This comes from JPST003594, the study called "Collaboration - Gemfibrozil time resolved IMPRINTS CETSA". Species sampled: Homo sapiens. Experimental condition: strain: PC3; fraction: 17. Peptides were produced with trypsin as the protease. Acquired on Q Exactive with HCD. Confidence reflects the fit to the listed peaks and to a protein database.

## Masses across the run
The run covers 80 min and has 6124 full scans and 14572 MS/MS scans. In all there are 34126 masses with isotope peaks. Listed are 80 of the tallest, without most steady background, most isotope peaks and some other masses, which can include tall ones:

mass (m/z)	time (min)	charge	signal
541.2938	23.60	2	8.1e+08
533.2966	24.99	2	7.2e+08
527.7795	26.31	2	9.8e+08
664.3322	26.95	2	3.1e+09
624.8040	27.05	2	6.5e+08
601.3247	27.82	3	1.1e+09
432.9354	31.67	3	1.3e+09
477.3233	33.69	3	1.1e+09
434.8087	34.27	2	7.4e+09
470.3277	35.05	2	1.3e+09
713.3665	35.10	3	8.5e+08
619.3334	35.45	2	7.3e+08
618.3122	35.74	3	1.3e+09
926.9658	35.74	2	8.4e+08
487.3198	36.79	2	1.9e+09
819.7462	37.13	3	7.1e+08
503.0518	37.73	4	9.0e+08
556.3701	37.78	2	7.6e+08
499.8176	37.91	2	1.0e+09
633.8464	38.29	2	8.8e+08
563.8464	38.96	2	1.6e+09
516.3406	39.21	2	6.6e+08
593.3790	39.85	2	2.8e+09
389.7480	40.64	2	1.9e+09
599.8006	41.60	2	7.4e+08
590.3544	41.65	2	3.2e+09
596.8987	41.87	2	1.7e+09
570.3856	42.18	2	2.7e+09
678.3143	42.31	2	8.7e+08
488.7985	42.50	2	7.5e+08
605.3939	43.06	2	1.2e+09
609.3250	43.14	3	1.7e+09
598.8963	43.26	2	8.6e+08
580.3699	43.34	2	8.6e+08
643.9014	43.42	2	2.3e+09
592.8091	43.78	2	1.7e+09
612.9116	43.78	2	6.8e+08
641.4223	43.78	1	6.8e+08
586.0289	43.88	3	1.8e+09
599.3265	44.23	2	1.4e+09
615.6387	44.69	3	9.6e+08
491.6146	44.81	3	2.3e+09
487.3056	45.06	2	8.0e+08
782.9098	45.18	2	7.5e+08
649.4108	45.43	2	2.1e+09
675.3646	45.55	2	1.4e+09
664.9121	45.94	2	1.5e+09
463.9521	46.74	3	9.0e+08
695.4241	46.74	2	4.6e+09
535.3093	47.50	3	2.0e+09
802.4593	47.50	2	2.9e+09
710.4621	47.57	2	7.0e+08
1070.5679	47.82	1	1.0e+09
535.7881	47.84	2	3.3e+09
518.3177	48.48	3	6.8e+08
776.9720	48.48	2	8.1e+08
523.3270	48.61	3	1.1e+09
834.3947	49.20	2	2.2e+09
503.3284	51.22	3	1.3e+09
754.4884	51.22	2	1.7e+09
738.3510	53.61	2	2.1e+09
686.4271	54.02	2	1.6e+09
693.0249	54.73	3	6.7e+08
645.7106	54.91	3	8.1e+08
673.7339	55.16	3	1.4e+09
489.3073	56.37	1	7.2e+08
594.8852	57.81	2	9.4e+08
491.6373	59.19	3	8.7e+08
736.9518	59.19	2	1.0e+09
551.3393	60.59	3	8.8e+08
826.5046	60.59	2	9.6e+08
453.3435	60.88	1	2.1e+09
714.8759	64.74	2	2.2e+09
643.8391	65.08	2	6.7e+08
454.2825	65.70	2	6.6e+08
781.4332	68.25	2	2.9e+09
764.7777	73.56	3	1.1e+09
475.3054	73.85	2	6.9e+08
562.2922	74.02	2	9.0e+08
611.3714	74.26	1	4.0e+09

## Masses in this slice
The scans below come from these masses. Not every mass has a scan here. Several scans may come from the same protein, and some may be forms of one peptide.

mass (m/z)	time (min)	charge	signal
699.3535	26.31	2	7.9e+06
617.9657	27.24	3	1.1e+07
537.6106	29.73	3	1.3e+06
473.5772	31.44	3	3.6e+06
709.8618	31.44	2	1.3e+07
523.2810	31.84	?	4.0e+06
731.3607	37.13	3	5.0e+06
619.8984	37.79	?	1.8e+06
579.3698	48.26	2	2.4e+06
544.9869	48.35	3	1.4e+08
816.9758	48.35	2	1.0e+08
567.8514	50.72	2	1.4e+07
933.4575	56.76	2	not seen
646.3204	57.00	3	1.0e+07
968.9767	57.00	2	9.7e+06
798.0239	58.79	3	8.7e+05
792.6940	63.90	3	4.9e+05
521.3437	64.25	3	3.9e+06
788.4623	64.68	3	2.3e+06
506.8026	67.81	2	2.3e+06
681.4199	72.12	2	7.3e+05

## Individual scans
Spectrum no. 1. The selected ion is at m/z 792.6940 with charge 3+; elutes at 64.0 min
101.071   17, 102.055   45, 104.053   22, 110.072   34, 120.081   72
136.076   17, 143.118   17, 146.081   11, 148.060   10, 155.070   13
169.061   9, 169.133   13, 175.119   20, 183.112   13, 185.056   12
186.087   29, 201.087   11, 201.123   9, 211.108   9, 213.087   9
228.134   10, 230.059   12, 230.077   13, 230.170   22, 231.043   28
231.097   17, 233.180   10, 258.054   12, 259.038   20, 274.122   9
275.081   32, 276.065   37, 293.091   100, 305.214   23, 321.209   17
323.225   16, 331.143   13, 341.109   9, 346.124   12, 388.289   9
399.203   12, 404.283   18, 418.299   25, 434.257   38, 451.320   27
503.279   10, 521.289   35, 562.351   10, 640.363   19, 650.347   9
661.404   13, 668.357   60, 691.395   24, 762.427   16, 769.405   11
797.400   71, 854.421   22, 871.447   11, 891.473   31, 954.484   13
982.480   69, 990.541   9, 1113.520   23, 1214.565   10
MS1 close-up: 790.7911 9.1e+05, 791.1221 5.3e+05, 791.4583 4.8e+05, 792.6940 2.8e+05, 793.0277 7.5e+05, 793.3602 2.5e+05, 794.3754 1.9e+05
Assignments: 293.091 y2; 434.257 b1; 521.289 b2; 668.357 b3; 797.400 b4; 854.421 b5; 982.480 b6; 1113.520 b7; 1214.565 b8; 275.081 y2-H2O; 276.065 y2-NH3; 503.279 b2-H2O; 650.347 b3-H2O; 640.363 a3; 769.405 a4; 954.484 a6; 186.087 internal GQ; 213.087 internal TE-H2O; 228.134 internal NI; 230.077 internal DN; 231.097 internal TE; 274.122 internal IC[+57.0215]; 331.143 internal GIC[+57.0215]; 346.124 internal TED; 101.071 immonium Q; 102.055 immonium E; 104.053 immonium M; 120.081 immonium F; 305.214 whole tag
Suggested sequence: [+304.2071]-ESFEGQMTEDNIEVGIC[+57.0215]N
Match confidence: confident, 99%
Protein: Proteasome subunit alpha type-2 (PSMA2, P25787)

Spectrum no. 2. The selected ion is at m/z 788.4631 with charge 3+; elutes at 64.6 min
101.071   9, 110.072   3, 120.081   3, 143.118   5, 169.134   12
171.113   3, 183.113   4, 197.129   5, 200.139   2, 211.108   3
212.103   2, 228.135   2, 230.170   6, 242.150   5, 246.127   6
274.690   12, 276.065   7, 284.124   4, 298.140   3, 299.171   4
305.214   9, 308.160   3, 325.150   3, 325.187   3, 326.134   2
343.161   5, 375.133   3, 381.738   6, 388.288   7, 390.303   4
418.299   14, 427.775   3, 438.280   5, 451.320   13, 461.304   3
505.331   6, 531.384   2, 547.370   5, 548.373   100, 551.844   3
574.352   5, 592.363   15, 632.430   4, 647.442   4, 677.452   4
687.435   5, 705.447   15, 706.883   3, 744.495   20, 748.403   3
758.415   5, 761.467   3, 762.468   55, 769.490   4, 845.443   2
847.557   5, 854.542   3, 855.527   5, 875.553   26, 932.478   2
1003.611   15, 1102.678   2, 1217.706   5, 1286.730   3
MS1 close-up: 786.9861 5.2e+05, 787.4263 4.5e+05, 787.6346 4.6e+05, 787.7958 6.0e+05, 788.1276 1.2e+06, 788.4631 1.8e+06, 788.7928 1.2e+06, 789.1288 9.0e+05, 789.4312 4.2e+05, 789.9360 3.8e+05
Assignments: 451.320 y1; 548.373 y2; 274.690 y2^2; 647.442 y3; 744.495 y4; 418.299 b1; 505.331 b2; 592.363 b3; 705.447 b4; 762.468 b5; 875.553 b6; 1003.611 b7; 1102.678 b8; 1217.706 b9; 855.527 y5-NH3; 574.352 b3-H2O; 687.435 b4-H2O; 390.303 a1; 677.452 a4; 847.557 a6; 143.118 internal IG-CO; 169.134 internal PV-CO; 171.113 internal IG; 197.129 internal PV; 200.139 internal QV-CO; 228.135 internal QV; 242.150 internal IQ; 276.065 internal DC[+57.0215]; 299.171 internal GIQ; 325.187 internal QPV; 343.161 internal QVD; 375.133 internal VDC[+57.0215]; 101.071 immonium Q; 305.214 whole tag
Suggested sequence: [+304.2071]-LSSIGIQVDC[+57.0215]IQPVPK[+304.2071] picked at isotope +1
Match confidence: confident, 99%
Protein: Disks large-associated protein 4 (DLGAP4, Q9Y2H0)

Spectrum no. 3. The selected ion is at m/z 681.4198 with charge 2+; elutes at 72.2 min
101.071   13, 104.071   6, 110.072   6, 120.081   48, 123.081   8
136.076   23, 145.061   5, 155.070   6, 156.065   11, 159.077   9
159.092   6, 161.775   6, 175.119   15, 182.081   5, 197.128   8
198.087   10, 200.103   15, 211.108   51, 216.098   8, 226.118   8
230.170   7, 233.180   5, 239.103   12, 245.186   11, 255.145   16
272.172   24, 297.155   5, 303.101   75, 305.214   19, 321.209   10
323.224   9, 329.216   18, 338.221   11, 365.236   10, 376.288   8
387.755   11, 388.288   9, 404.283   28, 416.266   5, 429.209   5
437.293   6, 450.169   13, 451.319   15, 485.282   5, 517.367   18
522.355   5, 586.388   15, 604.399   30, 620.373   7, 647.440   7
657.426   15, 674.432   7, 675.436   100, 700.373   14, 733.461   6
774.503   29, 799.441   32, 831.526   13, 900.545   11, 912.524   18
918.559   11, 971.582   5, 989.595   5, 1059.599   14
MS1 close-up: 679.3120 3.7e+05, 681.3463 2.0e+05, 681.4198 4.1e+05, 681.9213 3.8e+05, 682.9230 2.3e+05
Assignments: 245.186 y2; 404.283 b1; 517.367 b2; 604.399 b3; 675.436 b4; 774.503 b5; 831.526 b6; 918.559 b7; 989.595 b8; 586.388 b3-H2O; 657.426 b4-H2O; 900.545 b7-H2O; 971.582 b8-H2O; 376.288 a1; 647.440 a4; 198.087 internal GSA-H2O; 216.098 internal GSA; 101.071 immonium Q; 305.214 whole tag
Suggested sequence: [+304.2071]-VLSAVGSAQLL
Match confidence: confident, 99%
Protein: Disks large-associated protein 4 (DLGAP4, Q9Y2H0)

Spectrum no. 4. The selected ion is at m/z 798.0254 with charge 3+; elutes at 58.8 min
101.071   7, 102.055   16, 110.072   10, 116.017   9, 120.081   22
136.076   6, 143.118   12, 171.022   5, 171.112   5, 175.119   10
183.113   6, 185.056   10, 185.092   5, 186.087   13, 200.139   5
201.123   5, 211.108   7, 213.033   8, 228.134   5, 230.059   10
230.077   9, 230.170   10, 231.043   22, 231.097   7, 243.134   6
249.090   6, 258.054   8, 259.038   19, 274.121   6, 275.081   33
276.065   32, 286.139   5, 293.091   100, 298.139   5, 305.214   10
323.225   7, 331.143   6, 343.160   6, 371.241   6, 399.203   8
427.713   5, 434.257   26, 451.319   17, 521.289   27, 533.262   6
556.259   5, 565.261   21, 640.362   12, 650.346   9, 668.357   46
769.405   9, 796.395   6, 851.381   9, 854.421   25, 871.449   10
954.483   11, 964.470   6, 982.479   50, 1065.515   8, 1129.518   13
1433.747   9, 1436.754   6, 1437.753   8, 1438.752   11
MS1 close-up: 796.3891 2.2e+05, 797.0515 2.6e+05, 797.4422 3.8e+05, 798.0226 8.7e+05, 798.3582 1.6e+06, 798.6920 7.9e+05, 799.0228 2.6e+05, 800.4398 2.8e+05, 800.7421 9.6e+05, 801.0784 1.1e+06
Compared with scan 1, this peptide measures about 15.99 Da heavier. The peaks in common include that scan's b1, b2, b3, b5, b6 and y2. Shifted by that mass: that scan's b7 to 1129.518.
Assignments: 293.091 y2; 434.257 b1; 521.289 b2; 668.357 b3; 854.421 b5; 982.479 b6; 1129.518 b7; 275.081 y2-H2O; 276.065 y2-NH3; 650.346 b3-H2O; 964.470 b6-H2O; 1065.515 b7-CH4SO; 640.362 a3; 954.483 a6; 143.118 internal GI-CO; 171.112 internal GI; 186.087 internal GQ; 200.139 internal NI-CO; 228.134 internal NI; 230.077 internal DN; 231.097 internal TE; 243.134 internal IE; 249.090 internal M[+15.9949]T; 274.121 internal IC[+57.0215]; 286.139 internal EVG; 331.143 internal GIC[+57.0215]; 343.160 internal DNI; 101.071 immonium Q; 102.055 immonium E; 120.081 immonium F; 305.214 whole tag
Suggested sequence: [+304.2071]-ESFEGQM[+15.9949]TEDNIEVGIC[+57.0215]N
Match confidence: probable, 90%
Protein: Proteasome subunit alpha type-2 (PSMA2, P25787)

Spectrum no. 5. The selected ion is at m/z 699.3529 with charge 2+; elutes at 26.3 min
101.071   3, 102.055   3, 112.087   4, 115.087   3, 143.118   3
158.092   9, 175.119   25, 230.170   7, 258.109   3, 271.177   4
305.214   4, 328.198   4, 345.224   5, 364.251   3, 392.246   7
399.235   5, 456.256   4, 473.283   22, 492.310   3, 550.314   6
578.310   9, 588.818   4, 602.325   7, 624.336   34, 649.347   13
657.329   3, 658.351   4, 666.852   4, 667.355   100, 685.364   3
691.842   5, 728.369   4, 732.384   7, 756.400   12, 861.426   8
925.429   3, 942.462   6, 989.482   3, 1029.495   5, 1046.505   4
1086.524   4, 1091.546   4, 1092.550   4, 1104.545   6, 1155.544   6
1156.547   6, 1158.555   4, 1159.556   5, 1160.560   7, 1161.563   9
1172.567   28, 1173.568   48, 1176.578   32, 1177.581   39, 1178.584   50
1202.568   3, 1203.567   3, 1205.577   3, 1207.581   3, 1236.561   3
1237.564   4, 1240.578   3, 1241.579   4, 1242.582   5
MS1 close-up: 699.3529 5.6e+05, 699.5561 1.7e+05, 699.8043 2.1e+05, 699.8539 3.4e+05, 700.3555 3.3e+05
Assignments: 175.119 y1; 345.224 y3; 473.283 y4; 602.325 y5; 392.246 b1; 578.310 b3; 649.347 b4; 925.429 b6; 158.092 y1-NH3; 271.177 y2-NH3; 328.198 y3-NH3; 456.256 y4-NH3; 685.364 y6-CH4SO; 756.400 y7-CH4SO; 942.462 y9-CH4SO; 732.384 b5-CH4SO; 861.426 b6-CH4SO; 989.482 b7-CH4SO; 1046.505 b8-CH4SO; 1205.577 b9-H2O; 364.251 a1; 550.314 a3; 667.355 precursor-CH4SO^2; 101.071 immonium Q; 102.055 immonium E; 112.087 immonium R-NH3; 305.214 whole tag
Suggested sequence: [+304.2071]-SGEAM[+15.9949]EQGLR
Match confidence: confident, 99%
Protein: Uracil phosphoribosyltransferase homolog (UPRT, Q96BW1)

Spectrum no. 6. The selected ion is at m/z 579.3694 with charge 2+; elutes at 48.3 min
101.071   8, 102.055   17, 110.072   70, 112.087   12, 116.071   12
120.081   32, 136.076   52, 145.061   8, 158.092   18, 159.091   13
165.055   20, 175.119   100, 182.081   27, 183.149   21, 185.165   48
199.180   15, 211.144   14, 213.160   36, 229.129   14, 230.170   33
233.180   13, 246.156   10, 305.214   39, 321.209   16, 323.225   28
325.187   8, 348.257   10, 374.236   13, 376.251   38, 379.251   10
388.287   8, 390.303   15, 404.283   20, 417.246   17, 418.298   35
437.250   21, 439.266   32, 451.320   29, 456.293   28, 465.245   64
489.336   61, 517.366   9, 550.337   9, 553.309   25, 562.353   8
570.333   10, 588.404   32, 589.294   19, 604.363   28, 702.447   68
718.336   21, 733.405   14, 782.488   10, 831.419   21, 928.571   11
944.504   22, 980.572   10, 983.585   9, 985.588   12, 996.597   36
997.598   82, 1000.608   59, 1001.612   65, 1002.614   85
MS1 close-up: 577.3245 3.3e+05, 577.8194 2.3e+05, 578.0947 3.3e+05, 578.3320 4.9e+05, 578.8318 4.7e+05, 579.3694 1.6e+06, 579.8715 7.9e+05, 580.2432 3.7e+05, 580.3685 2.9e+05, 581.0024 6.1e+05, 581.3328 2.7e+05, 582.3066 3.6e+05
Assignments: 175.119 y1; 246.156 y2; 456.293 y4; 570.333 y5; 782.488 y7; 376.251 b1; 489.336 b2; 588.404 b3; 702.447 b4; 158.092 y1-NH3; 229.129 y2-NH3; 439.266 y4-NH3; 553.309 y5-NH3; 348.257 a1; 325.187 internal NPL; 112.087 immonium R-NH3; 305.214 whole tag
Suggested sequence: [+304.2071]-ALVNPLAR
Match confidence: confident, 99%
Protein: Protein transport protein Sec16A (SEC16A, O15027)

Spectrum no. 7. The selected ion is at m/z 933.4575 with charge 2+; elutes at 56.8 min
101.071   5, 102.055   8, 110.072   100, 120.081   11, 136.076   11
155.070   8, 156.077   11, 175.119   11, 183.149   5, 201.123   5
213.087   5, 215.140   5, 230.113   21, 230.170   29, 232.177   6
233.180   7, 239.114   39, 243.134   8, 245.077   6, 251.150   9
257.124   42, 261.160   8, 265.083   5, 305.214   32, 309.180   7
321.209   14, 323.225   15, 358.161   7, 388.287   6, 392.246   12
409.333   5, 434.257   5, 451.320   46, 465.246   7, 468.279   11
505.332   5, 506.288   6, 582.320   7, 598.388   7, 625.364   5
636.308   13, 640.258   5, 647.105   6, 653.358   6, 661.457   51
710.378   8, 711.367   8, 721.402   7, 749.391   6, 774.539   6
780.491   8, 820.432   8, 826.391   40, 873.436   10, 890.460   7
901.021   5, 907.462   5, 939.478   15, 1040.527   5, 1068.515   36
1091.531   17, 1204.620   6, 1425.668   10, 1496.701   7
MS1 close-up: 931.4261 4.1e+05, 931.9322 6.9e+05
Assignments: 257.124 y2; 1040.527 y9; 468.279 b1; 582.320 b2; 711.367 b3; 826.391 b4; 939.478 b5; 1068.515 b6; 1425.668 b9; 1496.701 b10; 102.055 y1-H2O; 239.114 y2-H2O; 358.161 internal EDL; 110.072 immonium H; 136.076 immonium Y; 305.214 whole tag
Suggested sequence: [+304.2071]-YNEDLELEDAIHT
Match confidence: confident, 99%
Protein: Proteasome subunit alpha type-2 (PSMA2, P25787)

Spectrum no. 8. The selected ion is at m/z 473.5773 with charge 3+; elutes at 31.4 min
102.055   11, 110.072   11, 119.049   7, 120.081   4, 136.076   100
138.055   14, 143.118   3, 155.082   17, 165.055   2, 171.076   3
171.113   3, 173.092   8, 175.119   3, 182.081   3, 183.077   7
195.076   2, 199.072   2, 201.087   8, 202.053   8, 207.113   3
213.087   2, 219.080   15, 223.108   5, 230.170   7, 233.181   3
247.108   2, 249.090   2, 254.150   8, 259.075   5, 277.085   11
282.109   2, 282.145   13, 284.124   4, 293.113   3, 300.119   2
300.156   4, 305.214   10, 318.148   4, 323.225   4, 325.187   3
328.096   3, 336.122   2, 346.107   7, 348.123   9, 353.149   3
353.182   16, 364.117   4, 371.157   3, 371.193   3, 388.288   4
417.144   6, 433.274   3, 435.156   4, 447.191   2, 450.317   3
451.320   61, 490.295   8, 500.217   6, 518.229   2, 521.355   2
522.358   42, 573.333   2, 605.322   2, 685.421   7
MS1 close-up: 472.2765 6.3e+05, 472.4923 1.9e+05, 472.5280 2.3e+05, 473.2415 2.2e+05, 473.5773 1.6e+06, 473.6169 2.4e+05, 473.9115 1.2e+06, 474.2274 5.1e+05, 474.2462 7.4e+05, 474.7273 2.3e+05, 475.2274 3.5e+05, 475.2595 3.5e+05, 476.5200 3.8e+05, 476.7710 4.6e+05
Assignments: 451.320 y1; 522.358 y2; 685.421 y3; 201.087 b2; 300.156 b3; 371.193 b4; 518.229 b5; 183.077 b2-H2O; 282.145 b3-H2O; 353.182 b4-H2O; 500.217 b5-H2O; 102.055 a1; 173.092 a2; 143.118 internal AV-CO; 171.113 internal AV; 219.080 internal AM[+15.9949]; 249.090 internal M[+15.9949]E-CO; 259.075 internal M[+15.9949]E-H2O; 277.085 internal M[+15.9949]E; 318.148 internal VAM[+15.9949]; 346.107 internal M[+15.9949]ES-H2O; 348.123 internal AM[+15.9949]E; 364.117 internal M[+15.9949]ES; 435.156 internal AM[+15.9949]ES; 447.191 internal VAM[+15.9949]E; 136.076 immonium Y; 305.214 whole tag
Suggested sequence: EAVAM[+15.9949]ESYAK[+304.2071]
Match confidence: confident, 99%
Protein: T-complex protein 1 subunit beta (CCT2, P78371)

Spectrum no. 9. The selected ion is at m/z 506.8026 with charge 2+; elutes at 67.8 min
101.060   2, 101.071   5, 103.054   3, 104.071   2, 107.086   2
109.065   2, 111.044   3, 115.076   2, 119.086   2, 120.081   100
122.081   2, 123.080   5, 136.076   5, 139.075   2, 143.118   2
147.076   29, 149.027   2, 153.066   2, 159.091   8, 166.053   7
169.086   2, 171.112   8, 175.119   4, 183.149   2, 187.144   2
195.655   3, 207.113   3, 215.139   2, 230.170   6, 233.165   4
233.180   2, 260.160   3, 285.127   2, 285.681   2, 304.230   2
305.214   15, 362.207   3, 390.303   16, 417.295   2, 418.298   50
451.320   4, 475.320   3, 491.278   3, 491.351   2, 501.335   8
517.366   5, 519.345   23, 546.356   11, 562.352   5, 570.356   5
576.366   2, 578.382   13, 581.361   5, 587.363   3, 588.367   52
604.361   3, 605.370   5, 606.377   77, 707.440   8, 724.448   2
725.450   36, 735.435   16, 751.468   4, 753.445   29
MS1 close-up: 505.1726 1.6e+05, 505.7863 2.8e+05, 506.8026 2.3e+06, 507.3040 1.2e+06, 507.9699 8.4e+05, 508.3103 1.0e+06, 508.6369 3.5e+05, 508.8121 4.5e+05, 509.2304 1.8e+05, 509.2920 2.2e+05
Assignments: 147.076 y2; 260.160 y3; 418.298 b1; 519.345 b2; 606.377 b3; 753.445 b4; 501.335 b2-H2O; 588.367 b3-H2O; 735.435 b4-H2O; 390.303 a1; 491.351 a2; 578.382 a3; 725.450 a4; 143.118 internal IG-CO; 171.112 internal IG; 120.081 immonium F; 305.214 whole tag
Suggested sequence: [+304.2071]-LTSFIGA
Match confidence: probable, 90%
Protein: T-complex protein 1 subunit beta (CCT2, P78371)

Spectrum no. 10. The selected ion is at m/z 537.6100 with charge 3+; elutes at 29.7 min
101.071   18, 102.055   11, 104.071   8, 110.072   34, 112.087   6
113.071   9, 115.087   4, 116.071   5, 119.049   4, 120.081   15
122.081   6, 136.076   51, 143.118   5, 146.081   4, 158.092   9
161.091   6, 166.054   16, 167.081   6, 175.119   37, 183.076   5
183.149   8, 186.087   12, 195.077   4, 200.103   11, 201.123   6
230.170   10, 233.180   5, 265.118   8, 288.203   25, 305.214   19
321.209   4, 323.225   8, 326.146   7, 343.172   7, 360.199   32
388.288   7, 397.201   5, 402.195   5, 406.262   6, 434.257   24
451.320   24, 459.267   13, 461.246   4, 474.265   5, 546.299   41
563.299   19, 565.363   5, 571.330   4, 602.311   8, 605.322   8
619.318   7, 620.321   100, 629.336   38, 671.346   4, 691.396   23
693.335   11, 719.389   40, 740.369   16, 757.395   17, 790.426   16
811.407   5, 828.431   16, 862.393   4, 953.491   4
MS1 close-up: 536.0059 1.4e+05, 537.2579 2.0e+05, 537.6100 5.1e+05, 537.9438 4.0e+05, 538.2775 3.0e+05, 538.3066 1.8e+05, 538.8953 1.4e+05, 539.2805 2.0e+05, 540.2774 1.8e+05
Assignments: 175.119 y1; 360.199 y3; 459.267 y4; 546.299 y5; 693.335 y6; 434.257 b1; 563.299 b2; 620.321 b3; 719.389 b4; 790.426 b5; 158.092 y1-NH3; 343.172 y3-NH3; 629.336 y6-CH4SO; 757.395 y7-CH4SO; 402.195 y7-H2O^2; 828.431 y8-CH4SO; 602.311 b3-H2O; 406.262 a1; 691.396 a4; 186.087 internal GQ; 200.103 internal AQ; 101.071 immonium Q; 102.055 immonium E; 112.087 immonium R-NH3; 305.214 whole tag
Suggested sequence: [+304.2071]-EEGVAQM[+15.9949]SVGQR
Match confidence: confident, 99%
Protein: Peptidyl-prolyl cis-trans isomerase FKBP1A (FKBP1A, P62942)

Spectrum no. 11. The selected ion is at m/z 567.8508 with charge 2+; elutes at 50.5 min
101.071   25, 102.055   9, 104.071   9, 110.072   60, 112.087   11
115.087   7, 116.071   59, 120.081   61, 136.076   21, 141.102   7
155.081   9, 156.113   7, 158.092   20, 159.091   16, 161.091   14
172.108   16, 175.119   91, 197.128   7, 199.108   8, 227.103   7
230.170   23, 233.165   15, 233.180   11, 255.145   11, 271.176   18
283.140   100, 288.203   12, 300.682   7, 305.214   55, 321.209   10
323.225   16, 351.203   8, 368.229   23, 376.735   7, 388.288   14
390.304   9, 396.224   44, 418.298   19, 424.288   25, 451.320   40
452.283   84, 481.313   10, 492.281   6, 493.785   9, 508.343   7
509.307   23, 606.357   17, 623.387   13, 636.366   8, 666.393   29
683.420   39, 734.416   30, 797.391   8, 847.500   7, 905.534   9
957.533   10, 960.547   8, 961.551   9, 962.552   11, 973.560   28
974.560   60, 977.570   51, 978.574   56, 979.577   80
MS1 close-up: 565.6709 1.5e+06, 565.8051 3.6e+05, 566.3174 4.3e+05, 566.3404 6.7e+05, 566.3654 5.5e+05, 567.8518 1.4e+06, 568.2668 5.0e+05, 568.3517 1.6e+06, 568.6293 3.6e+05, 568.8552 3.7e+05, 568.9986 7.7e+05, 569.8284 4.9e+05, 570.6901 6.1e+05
Assignments: 175.119 y1; 288.203 y2; 683.420 y6; 452.283 b1; 606.357 b3; 734.416 b4; 847.500 b5; 158.092 y1-NH3; 271.176 y2-NH3; 666.393 y6-NH3; 424.288 a1; 283.140 internal PGQ; 396.224 internal PGQI; 509.307 internal PGQIL; 101.071 immonium Q; 112.087 immonium R-NH3; 120.081 immonium F; 305.214 whole tag
Suggested sequence: [+304.2071]-FPGQILR
Match confidence: probable, 95%
Protein: tRNA (adenine(58)-N(1))-methyltransferase, mitochondrial (TRMT61B, Q9BVS5)

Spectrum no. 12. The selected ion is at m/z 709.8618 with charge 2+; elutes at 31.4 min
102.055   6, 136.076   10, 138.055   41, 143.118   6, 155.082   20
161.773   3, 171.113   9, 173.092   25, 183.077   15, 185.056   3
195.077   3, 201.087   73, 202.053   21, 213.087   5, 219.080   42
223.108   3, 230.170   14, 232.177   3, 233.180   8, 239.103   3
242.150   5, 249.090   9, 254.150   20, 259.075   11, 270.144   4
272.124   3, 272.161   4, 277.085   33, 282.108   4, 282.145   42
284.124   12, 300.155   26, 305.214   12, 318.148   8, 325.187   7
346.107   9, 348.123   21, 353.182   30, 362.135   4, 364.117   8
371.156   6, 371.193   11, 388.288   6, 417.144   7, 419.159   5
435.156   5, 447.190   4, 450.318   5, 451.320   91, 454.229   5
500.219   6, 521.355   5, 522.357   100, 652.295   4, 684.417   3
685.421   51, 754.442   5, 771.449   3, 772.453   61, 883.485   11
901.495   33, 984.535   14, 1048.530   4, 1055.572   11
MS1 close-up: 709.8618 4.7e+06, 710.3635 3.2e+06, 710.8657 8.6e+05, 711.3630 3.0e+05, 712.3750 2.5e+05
Same neutral mass as scan 8, in a different charge state and at about the same time. Recurring here: that scan's b2, b3, b4, y1, y2 and y3.
Assignments: 451.320 y1; 522.357 y2; 685.421 y3; 772.453 y4; 901.495 y5; 1048.530 y6; 201.087 b2; 300.155 b3; 371.193 b4; 754.442 y4-H2O; 883.485 y5-H2O; 984.535 y6-CH4SO; 1055.572 y7-CH4SO; 183.077 b2-H2O; 282.145 b3-H2O; 353.182 b4-H2O; 454.229 b5-CH4SO; 500.219 b5-H2O; 102.055 a1; 173.092 a2; 272.161 a3; 143.118 internal AV-CO; 171.113 internal AV; 219.080 internal AM[+15.9949]; 242.150 internal AVA; 249.090 internal M[+15.9949]E-CO; 259.075 internal M[+15.9949]E-H2O; 277.085 internal M[+15.9949]E; 318.148 internal VAM[+15.9949]; 346.107 internal M[+15.9949]ES-H2O; 348.123 internal AM[+15.9949]E; 364.117 internal M[+15.9949]ES; 435.156 internal AM[+15.9949]ES; 447.190 internal VAM[+15.9949]E; 136.076 immonium Y; 305.214 whole tag
Suggested sequence: EAVAM[+15.9949]ESYAK[+304.2071]
Match confidence: confident, 99%
Protein: T-complex protein 1 subunit beta (CCT2, P78371)

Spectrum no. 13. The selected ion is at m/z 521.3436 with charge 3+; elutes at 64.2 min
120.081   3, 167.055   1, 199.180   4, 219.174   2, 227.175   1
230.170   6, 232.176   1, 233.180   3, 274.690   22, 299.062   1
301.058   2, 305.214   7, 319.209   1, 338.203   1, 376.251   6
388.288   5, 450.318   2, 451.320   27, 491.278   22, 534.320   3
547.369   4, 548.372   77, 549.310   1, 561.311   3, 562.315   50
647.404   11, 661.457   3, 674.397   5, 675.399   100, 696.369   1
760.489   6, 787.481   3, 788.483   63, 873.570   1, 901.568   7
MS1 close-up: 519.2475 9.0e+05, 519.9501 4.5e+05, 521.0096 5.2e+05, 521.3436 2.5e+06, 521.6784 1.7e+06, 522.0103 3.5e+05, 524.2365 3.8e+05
Assignments: 451.320 y1; 548.372 y2; 274.690 y2^2; 661.457 y3; 376.251 b1; 491.278 b2; 562.315 b3; 675.399 b4; 788.483 b5; 901.568 b6; 534.320 a3; 647.404 a4; 760.489 a5; 873.570 a6; 199.180 internal LL-CO; 227.175 internal LL; 305.214 whole tag
Suggested sequence: [+304.2071]-ADALLIIPK[+304.2071]
Match confidence: confident, 99%
Protein: T-complex protein 1 subunit zeta (CCT6A, P40227) (or a close relative)

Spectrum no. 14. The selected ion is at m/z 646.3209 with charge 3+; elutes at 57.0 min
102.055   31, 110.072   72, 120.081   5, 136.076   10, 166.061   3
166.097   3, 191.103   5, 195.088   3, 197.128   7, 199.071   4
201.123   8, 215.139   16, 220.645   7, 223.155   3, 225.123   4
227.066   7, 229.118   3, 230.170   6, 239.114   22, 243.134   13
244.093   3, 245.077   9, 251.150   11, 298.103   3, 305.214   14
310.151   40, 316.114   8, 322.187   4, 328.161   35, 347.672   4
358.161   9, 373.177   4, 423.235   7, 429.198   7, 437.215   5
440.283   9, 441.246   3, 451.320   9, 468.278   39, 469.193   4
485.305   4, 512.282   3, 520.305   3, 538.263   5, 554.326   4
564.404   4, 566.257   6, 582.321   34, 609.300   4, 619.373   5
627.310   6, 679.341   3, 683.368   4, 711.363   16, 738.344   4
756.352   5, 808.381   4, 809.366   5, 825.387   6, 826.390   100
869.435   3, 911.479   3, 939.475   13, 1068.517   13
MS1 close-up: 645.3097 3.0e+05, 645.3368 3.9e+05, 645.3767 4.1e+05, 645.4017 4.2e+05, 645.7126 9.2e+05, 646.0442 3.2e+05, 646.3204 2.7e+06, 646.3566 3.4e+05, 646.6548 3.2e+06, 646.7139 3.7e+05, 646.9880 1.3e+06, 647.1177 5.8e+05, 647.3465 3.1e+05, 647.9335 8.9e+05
Relative to scan 7, this peptide measures about 71.04 Da heavier. The peaks in common include scan 7's b1, b2, b3, b4, b5 and b6. Shifted by that mass: scan 7's y2 to 328.161 (y3 here).
Assignments: 191.103 y2; 328.161 y3; 441.246 y4; 512.282 y5; 627.310 y6; 756.352 y7; 869.435 y8; 468.278 b1; 582.321 b2; 711.363 b3; 826.390 b4; 939.475 b5; 1068.517 b6; 310.151 y3-H2O; 423.235 y4-H2O; 609.300 y6-H2O; 738.344 y7-H2O; 808.381 b4-H2O; 809.366 b4-NH3; 440.283 a1; 554.326 a2; 683.368 a3; 911.479 a5; 201.123 internal DL-CO; 215.139 internal LE-CO; 223.155 internal IH-CO; 225.123 internal LE-H2O; 227.066 internal ED-H2O; 229.118 internal DL; 239.114 internal HT; 243.134 internal LE; 244.093 internal NE; 245.077 internal ED; 251.150 internal IH; 298.103 internal EDA-H2O; 316.114 internal EDA; 322.187 internal AIH; 358.161 internal EDL; 429.198 internal LEDA; 437.215 internal DAIH; 102.055 immonium E; 110.072 immonium H; 136.076 immonium Y; 305.214 whole tag
Suggested sequence: [+304.2071]-YNEDLELEDAIHTA
Match confidence: confident, 99%
Protein: Proteasome subunit alpha type-2 (PSMA2, P25787)

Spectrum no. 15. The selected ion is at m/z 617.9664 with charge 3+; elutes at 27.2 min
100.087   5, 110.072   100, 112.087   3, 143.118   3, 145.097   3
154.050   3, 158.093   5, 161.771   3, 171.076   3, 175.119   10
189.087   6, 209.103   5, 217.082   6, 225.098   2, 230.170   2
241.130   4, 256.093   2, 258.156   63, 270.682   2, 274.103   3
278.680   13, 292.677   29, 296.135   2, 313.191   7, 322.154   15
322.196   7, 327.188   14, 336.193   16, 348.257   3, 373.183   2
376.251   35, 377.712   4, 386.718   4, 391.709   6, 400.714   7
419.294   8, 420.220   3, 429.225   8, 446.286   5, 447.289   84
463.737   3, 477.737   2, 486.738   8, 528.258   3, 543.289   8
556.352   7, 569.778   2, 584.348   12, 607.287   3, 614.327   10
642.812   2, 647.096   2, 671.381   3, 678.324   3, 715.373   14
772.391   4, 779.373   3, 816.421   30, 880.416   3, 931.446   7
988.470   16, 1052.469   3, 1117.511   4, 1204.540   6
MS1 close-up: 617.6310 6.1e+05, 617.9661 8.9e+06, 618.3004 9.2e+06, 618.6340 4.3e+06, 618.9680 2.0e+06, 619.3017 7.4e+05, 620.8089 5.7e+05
Assignments: 175.119 y1; 322.154 y2; 607.287 y5; 678.324 y6; 779.373 y7; 880.416 y8; 1052.469 y10; 376.251 b1; 447.289 b2; 584.348 b3; 292.677 b3^2; 671.381 b4; 336.193 b4^2; 400.714 b5^2; 429.225 b6^2; 486.738 b7^2; 158.093 y1-NH3; 258.156 y2-CH4SO; 373.183 y3-CH4SO; 543.289 y5-CH4SO; 614.327 y6-CH4SO; 715.373 y7-CH4SO; 816.421 y8-CH4SO; 931.446 y9-CH4SO; 988.470 y10-CH4SO; 1117.511 y11-CH4SO; 1204.540 y12-CH4SO; 327.188 b4-H2O^2; 391.709 b5-H2O^2; 420.220 b6-H2O^2; 477.737 b7-H2O^2; 528.258 b8-H2O^2; 642.812 b11-H2O^2; 348.257 a1; 419.294 a2; 556.352 a3; 189.087 internal SE-CO; 209.103 internal AH; 217.082 internal SE; 225.098 internal HS; 256.093 internal SEG-H2O; 274.103 internal SEG; 296.135 internal AHS; 110.072 immonium H; 112.087 immonium R-NH3
Suggested sequence: [+304.2071]-AAHSEGN[+0.9840]TTAGLDM[+15.9949]R
Match confidence: confident, 99%
Protein: T-complex protein 1 subunit beta (CCT2, P78371)

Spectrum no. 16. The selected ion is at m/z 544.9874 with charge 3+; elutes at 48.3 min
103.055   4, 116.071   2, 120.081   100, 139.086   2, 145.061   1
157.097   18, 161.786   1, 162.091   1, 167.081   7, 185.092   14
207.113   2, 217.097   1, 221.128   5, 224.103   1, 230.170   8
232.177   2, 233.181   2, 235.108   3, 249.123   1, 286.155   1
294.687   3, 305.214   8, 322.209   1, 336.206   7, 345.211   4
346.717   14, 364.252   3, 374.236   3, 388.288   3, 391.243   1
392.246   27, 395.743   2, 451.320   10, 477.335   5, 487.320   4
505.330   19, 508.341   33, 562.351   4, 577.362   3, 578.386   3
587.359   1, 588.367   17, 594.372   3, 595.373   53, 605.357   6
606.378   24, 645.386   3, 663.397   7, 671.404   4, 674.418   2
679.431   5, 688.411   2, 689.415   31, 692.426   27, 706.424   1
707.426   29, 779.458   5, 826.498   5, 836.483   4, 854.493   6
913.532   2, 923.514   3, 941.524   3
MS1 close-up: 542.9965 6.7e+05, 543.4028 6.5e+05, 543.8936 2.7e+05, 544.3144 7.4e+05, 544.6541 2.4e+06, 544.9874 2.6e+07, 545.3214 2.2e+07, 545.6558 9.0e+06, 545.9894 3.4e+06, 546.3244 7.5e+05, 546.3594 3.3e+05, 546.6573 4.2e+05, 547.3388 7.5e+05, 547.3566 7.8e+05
Assignments: 451.320 y1; 508.341 y2; 595.373 y3; 692.426 y4; 346.717 y4^2; 779.458 y5; 392.246 b1; 505.330 b2; 606.378 b3; 707.426 b4; 854.493 b5; 941.524 b6; 577.362 y3-H2O; 674.418 y4-H2O; 487.320 b2-H2O; 588.367 b3-H2O; 689.415 b4-H2O; 836.483 b5-H2O; 923.514 b6-H2O; 364.252 a1; 477.335 a2; 578.386 a3; 679.431 a4; 826.498 a5; 913.532 a6; 145.061 internal SG; 157.097 internal SP-CO; 167.081 internal SP-H2O; 185.092 internal SP; 207.113 internal FS-CO; 217.097 internal FS-H2O; 221.128 internal TF-CO; 235.108 internal FS; 249.123 internal TF; 120.081 immonium F; 305.214 whole tag
Suggested sequence: [+304.2071]-SLTTFSPSGK[+304.2071]
Match confidence: confident, 99%
Protein: Proteasome subunit alpha type-2 (PSMA2, P25787)

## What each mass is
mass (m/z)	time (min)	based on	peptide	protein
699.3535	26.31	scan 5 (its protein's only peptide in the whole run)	[+304.2071]-SGEAM[+15.9949]EQGLR	UPRT (rests on one peptide)
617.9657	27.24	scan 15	[+304.2071]-AAHSEGN[+0.9840]TTAGLDM[+15.9949]R	CCT2
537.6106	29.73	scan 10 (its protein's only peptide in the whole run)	[+304.2071]-EEGVAQM[+15.9949]SVGQR	FKBP1A (rests on one peptide)
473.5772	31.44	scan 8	EAVAM[+15.9949]ESYAK[+304.2071]	CCT2
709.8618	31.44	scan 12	EAVAM[+15.9949]ESYAK[+304.2071]	CCT2
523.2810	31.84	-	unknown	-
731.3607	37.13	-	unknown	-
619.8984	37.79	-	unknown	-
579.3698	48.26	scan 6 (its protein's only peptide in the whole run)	[+304.2071]-ALVNPLAR	SEC16A (rests on one peptide)
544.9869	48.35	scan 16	[+304.2071]-SLTTFSPSGK[+304.2071]	PSMA2
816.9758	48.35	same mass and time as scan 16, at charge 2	[+304.2071]-SLTTFSPSGK[+304.2071]	PSMA2
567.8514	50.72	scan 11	[+304.2071]-FPGQILR	TRMT61B
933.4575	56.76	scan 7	[+304.2071]-YNEDLELEDAIHT	PSMA2
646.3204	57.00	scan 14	[+304.2071]-YNEDLELEDAIHTA	PSMA2
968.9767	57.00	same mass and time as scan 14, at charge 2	[+304.2071]-YNEDLELEDAIHTA	PSMA2
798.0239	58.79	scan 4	[+304.2071]-ESFEGQM[+15.9949]TEDNIEVGIC[+57.0215]N	PSMA2
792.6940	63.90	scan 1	[+304.2071]-ESFEGQMTEDNIEVGIC[+57.0215]N	PSMA2
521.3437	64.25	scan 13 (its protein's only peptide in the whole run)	[+304.2071]-ADALLIIPK[+304.2071]	CCT6A (or a close relative) (rests on one peptide)
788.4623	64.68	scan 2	[+304.2071]-LSSIGIQVDC[+57.0215]IQPVPK[+304.2071] picked at isotope +1	DLGAP4
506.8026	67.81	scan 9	[+304.2071]-LTSFIGA	CCT2
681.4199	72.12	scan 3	[+304.2071]-VLSAVGSAQLL	DLGAP4

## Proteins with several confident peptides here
- Scans 1, 4, 7, 14 and 16: 4 peptides of Proteasome subunit alpha type-2 (PSMA2, P25787). These scans cover residues 9-18, 178-191 and 197-214 of its 234 residues.
- Scans 2 and 3: 2 peptides of Disks large-associated protein 4 (DLGAP4, Q9Y2H0). These scans cover residues 664-679 and 842-852 of its 992 residues.
- Scans 8, 9, 12 and 15: 3 peptides of T-complex protein 1 subunit beta (CCT2, P78371). These scans cover residues 26-32, 432-441 and 467-481 of its 535 residues.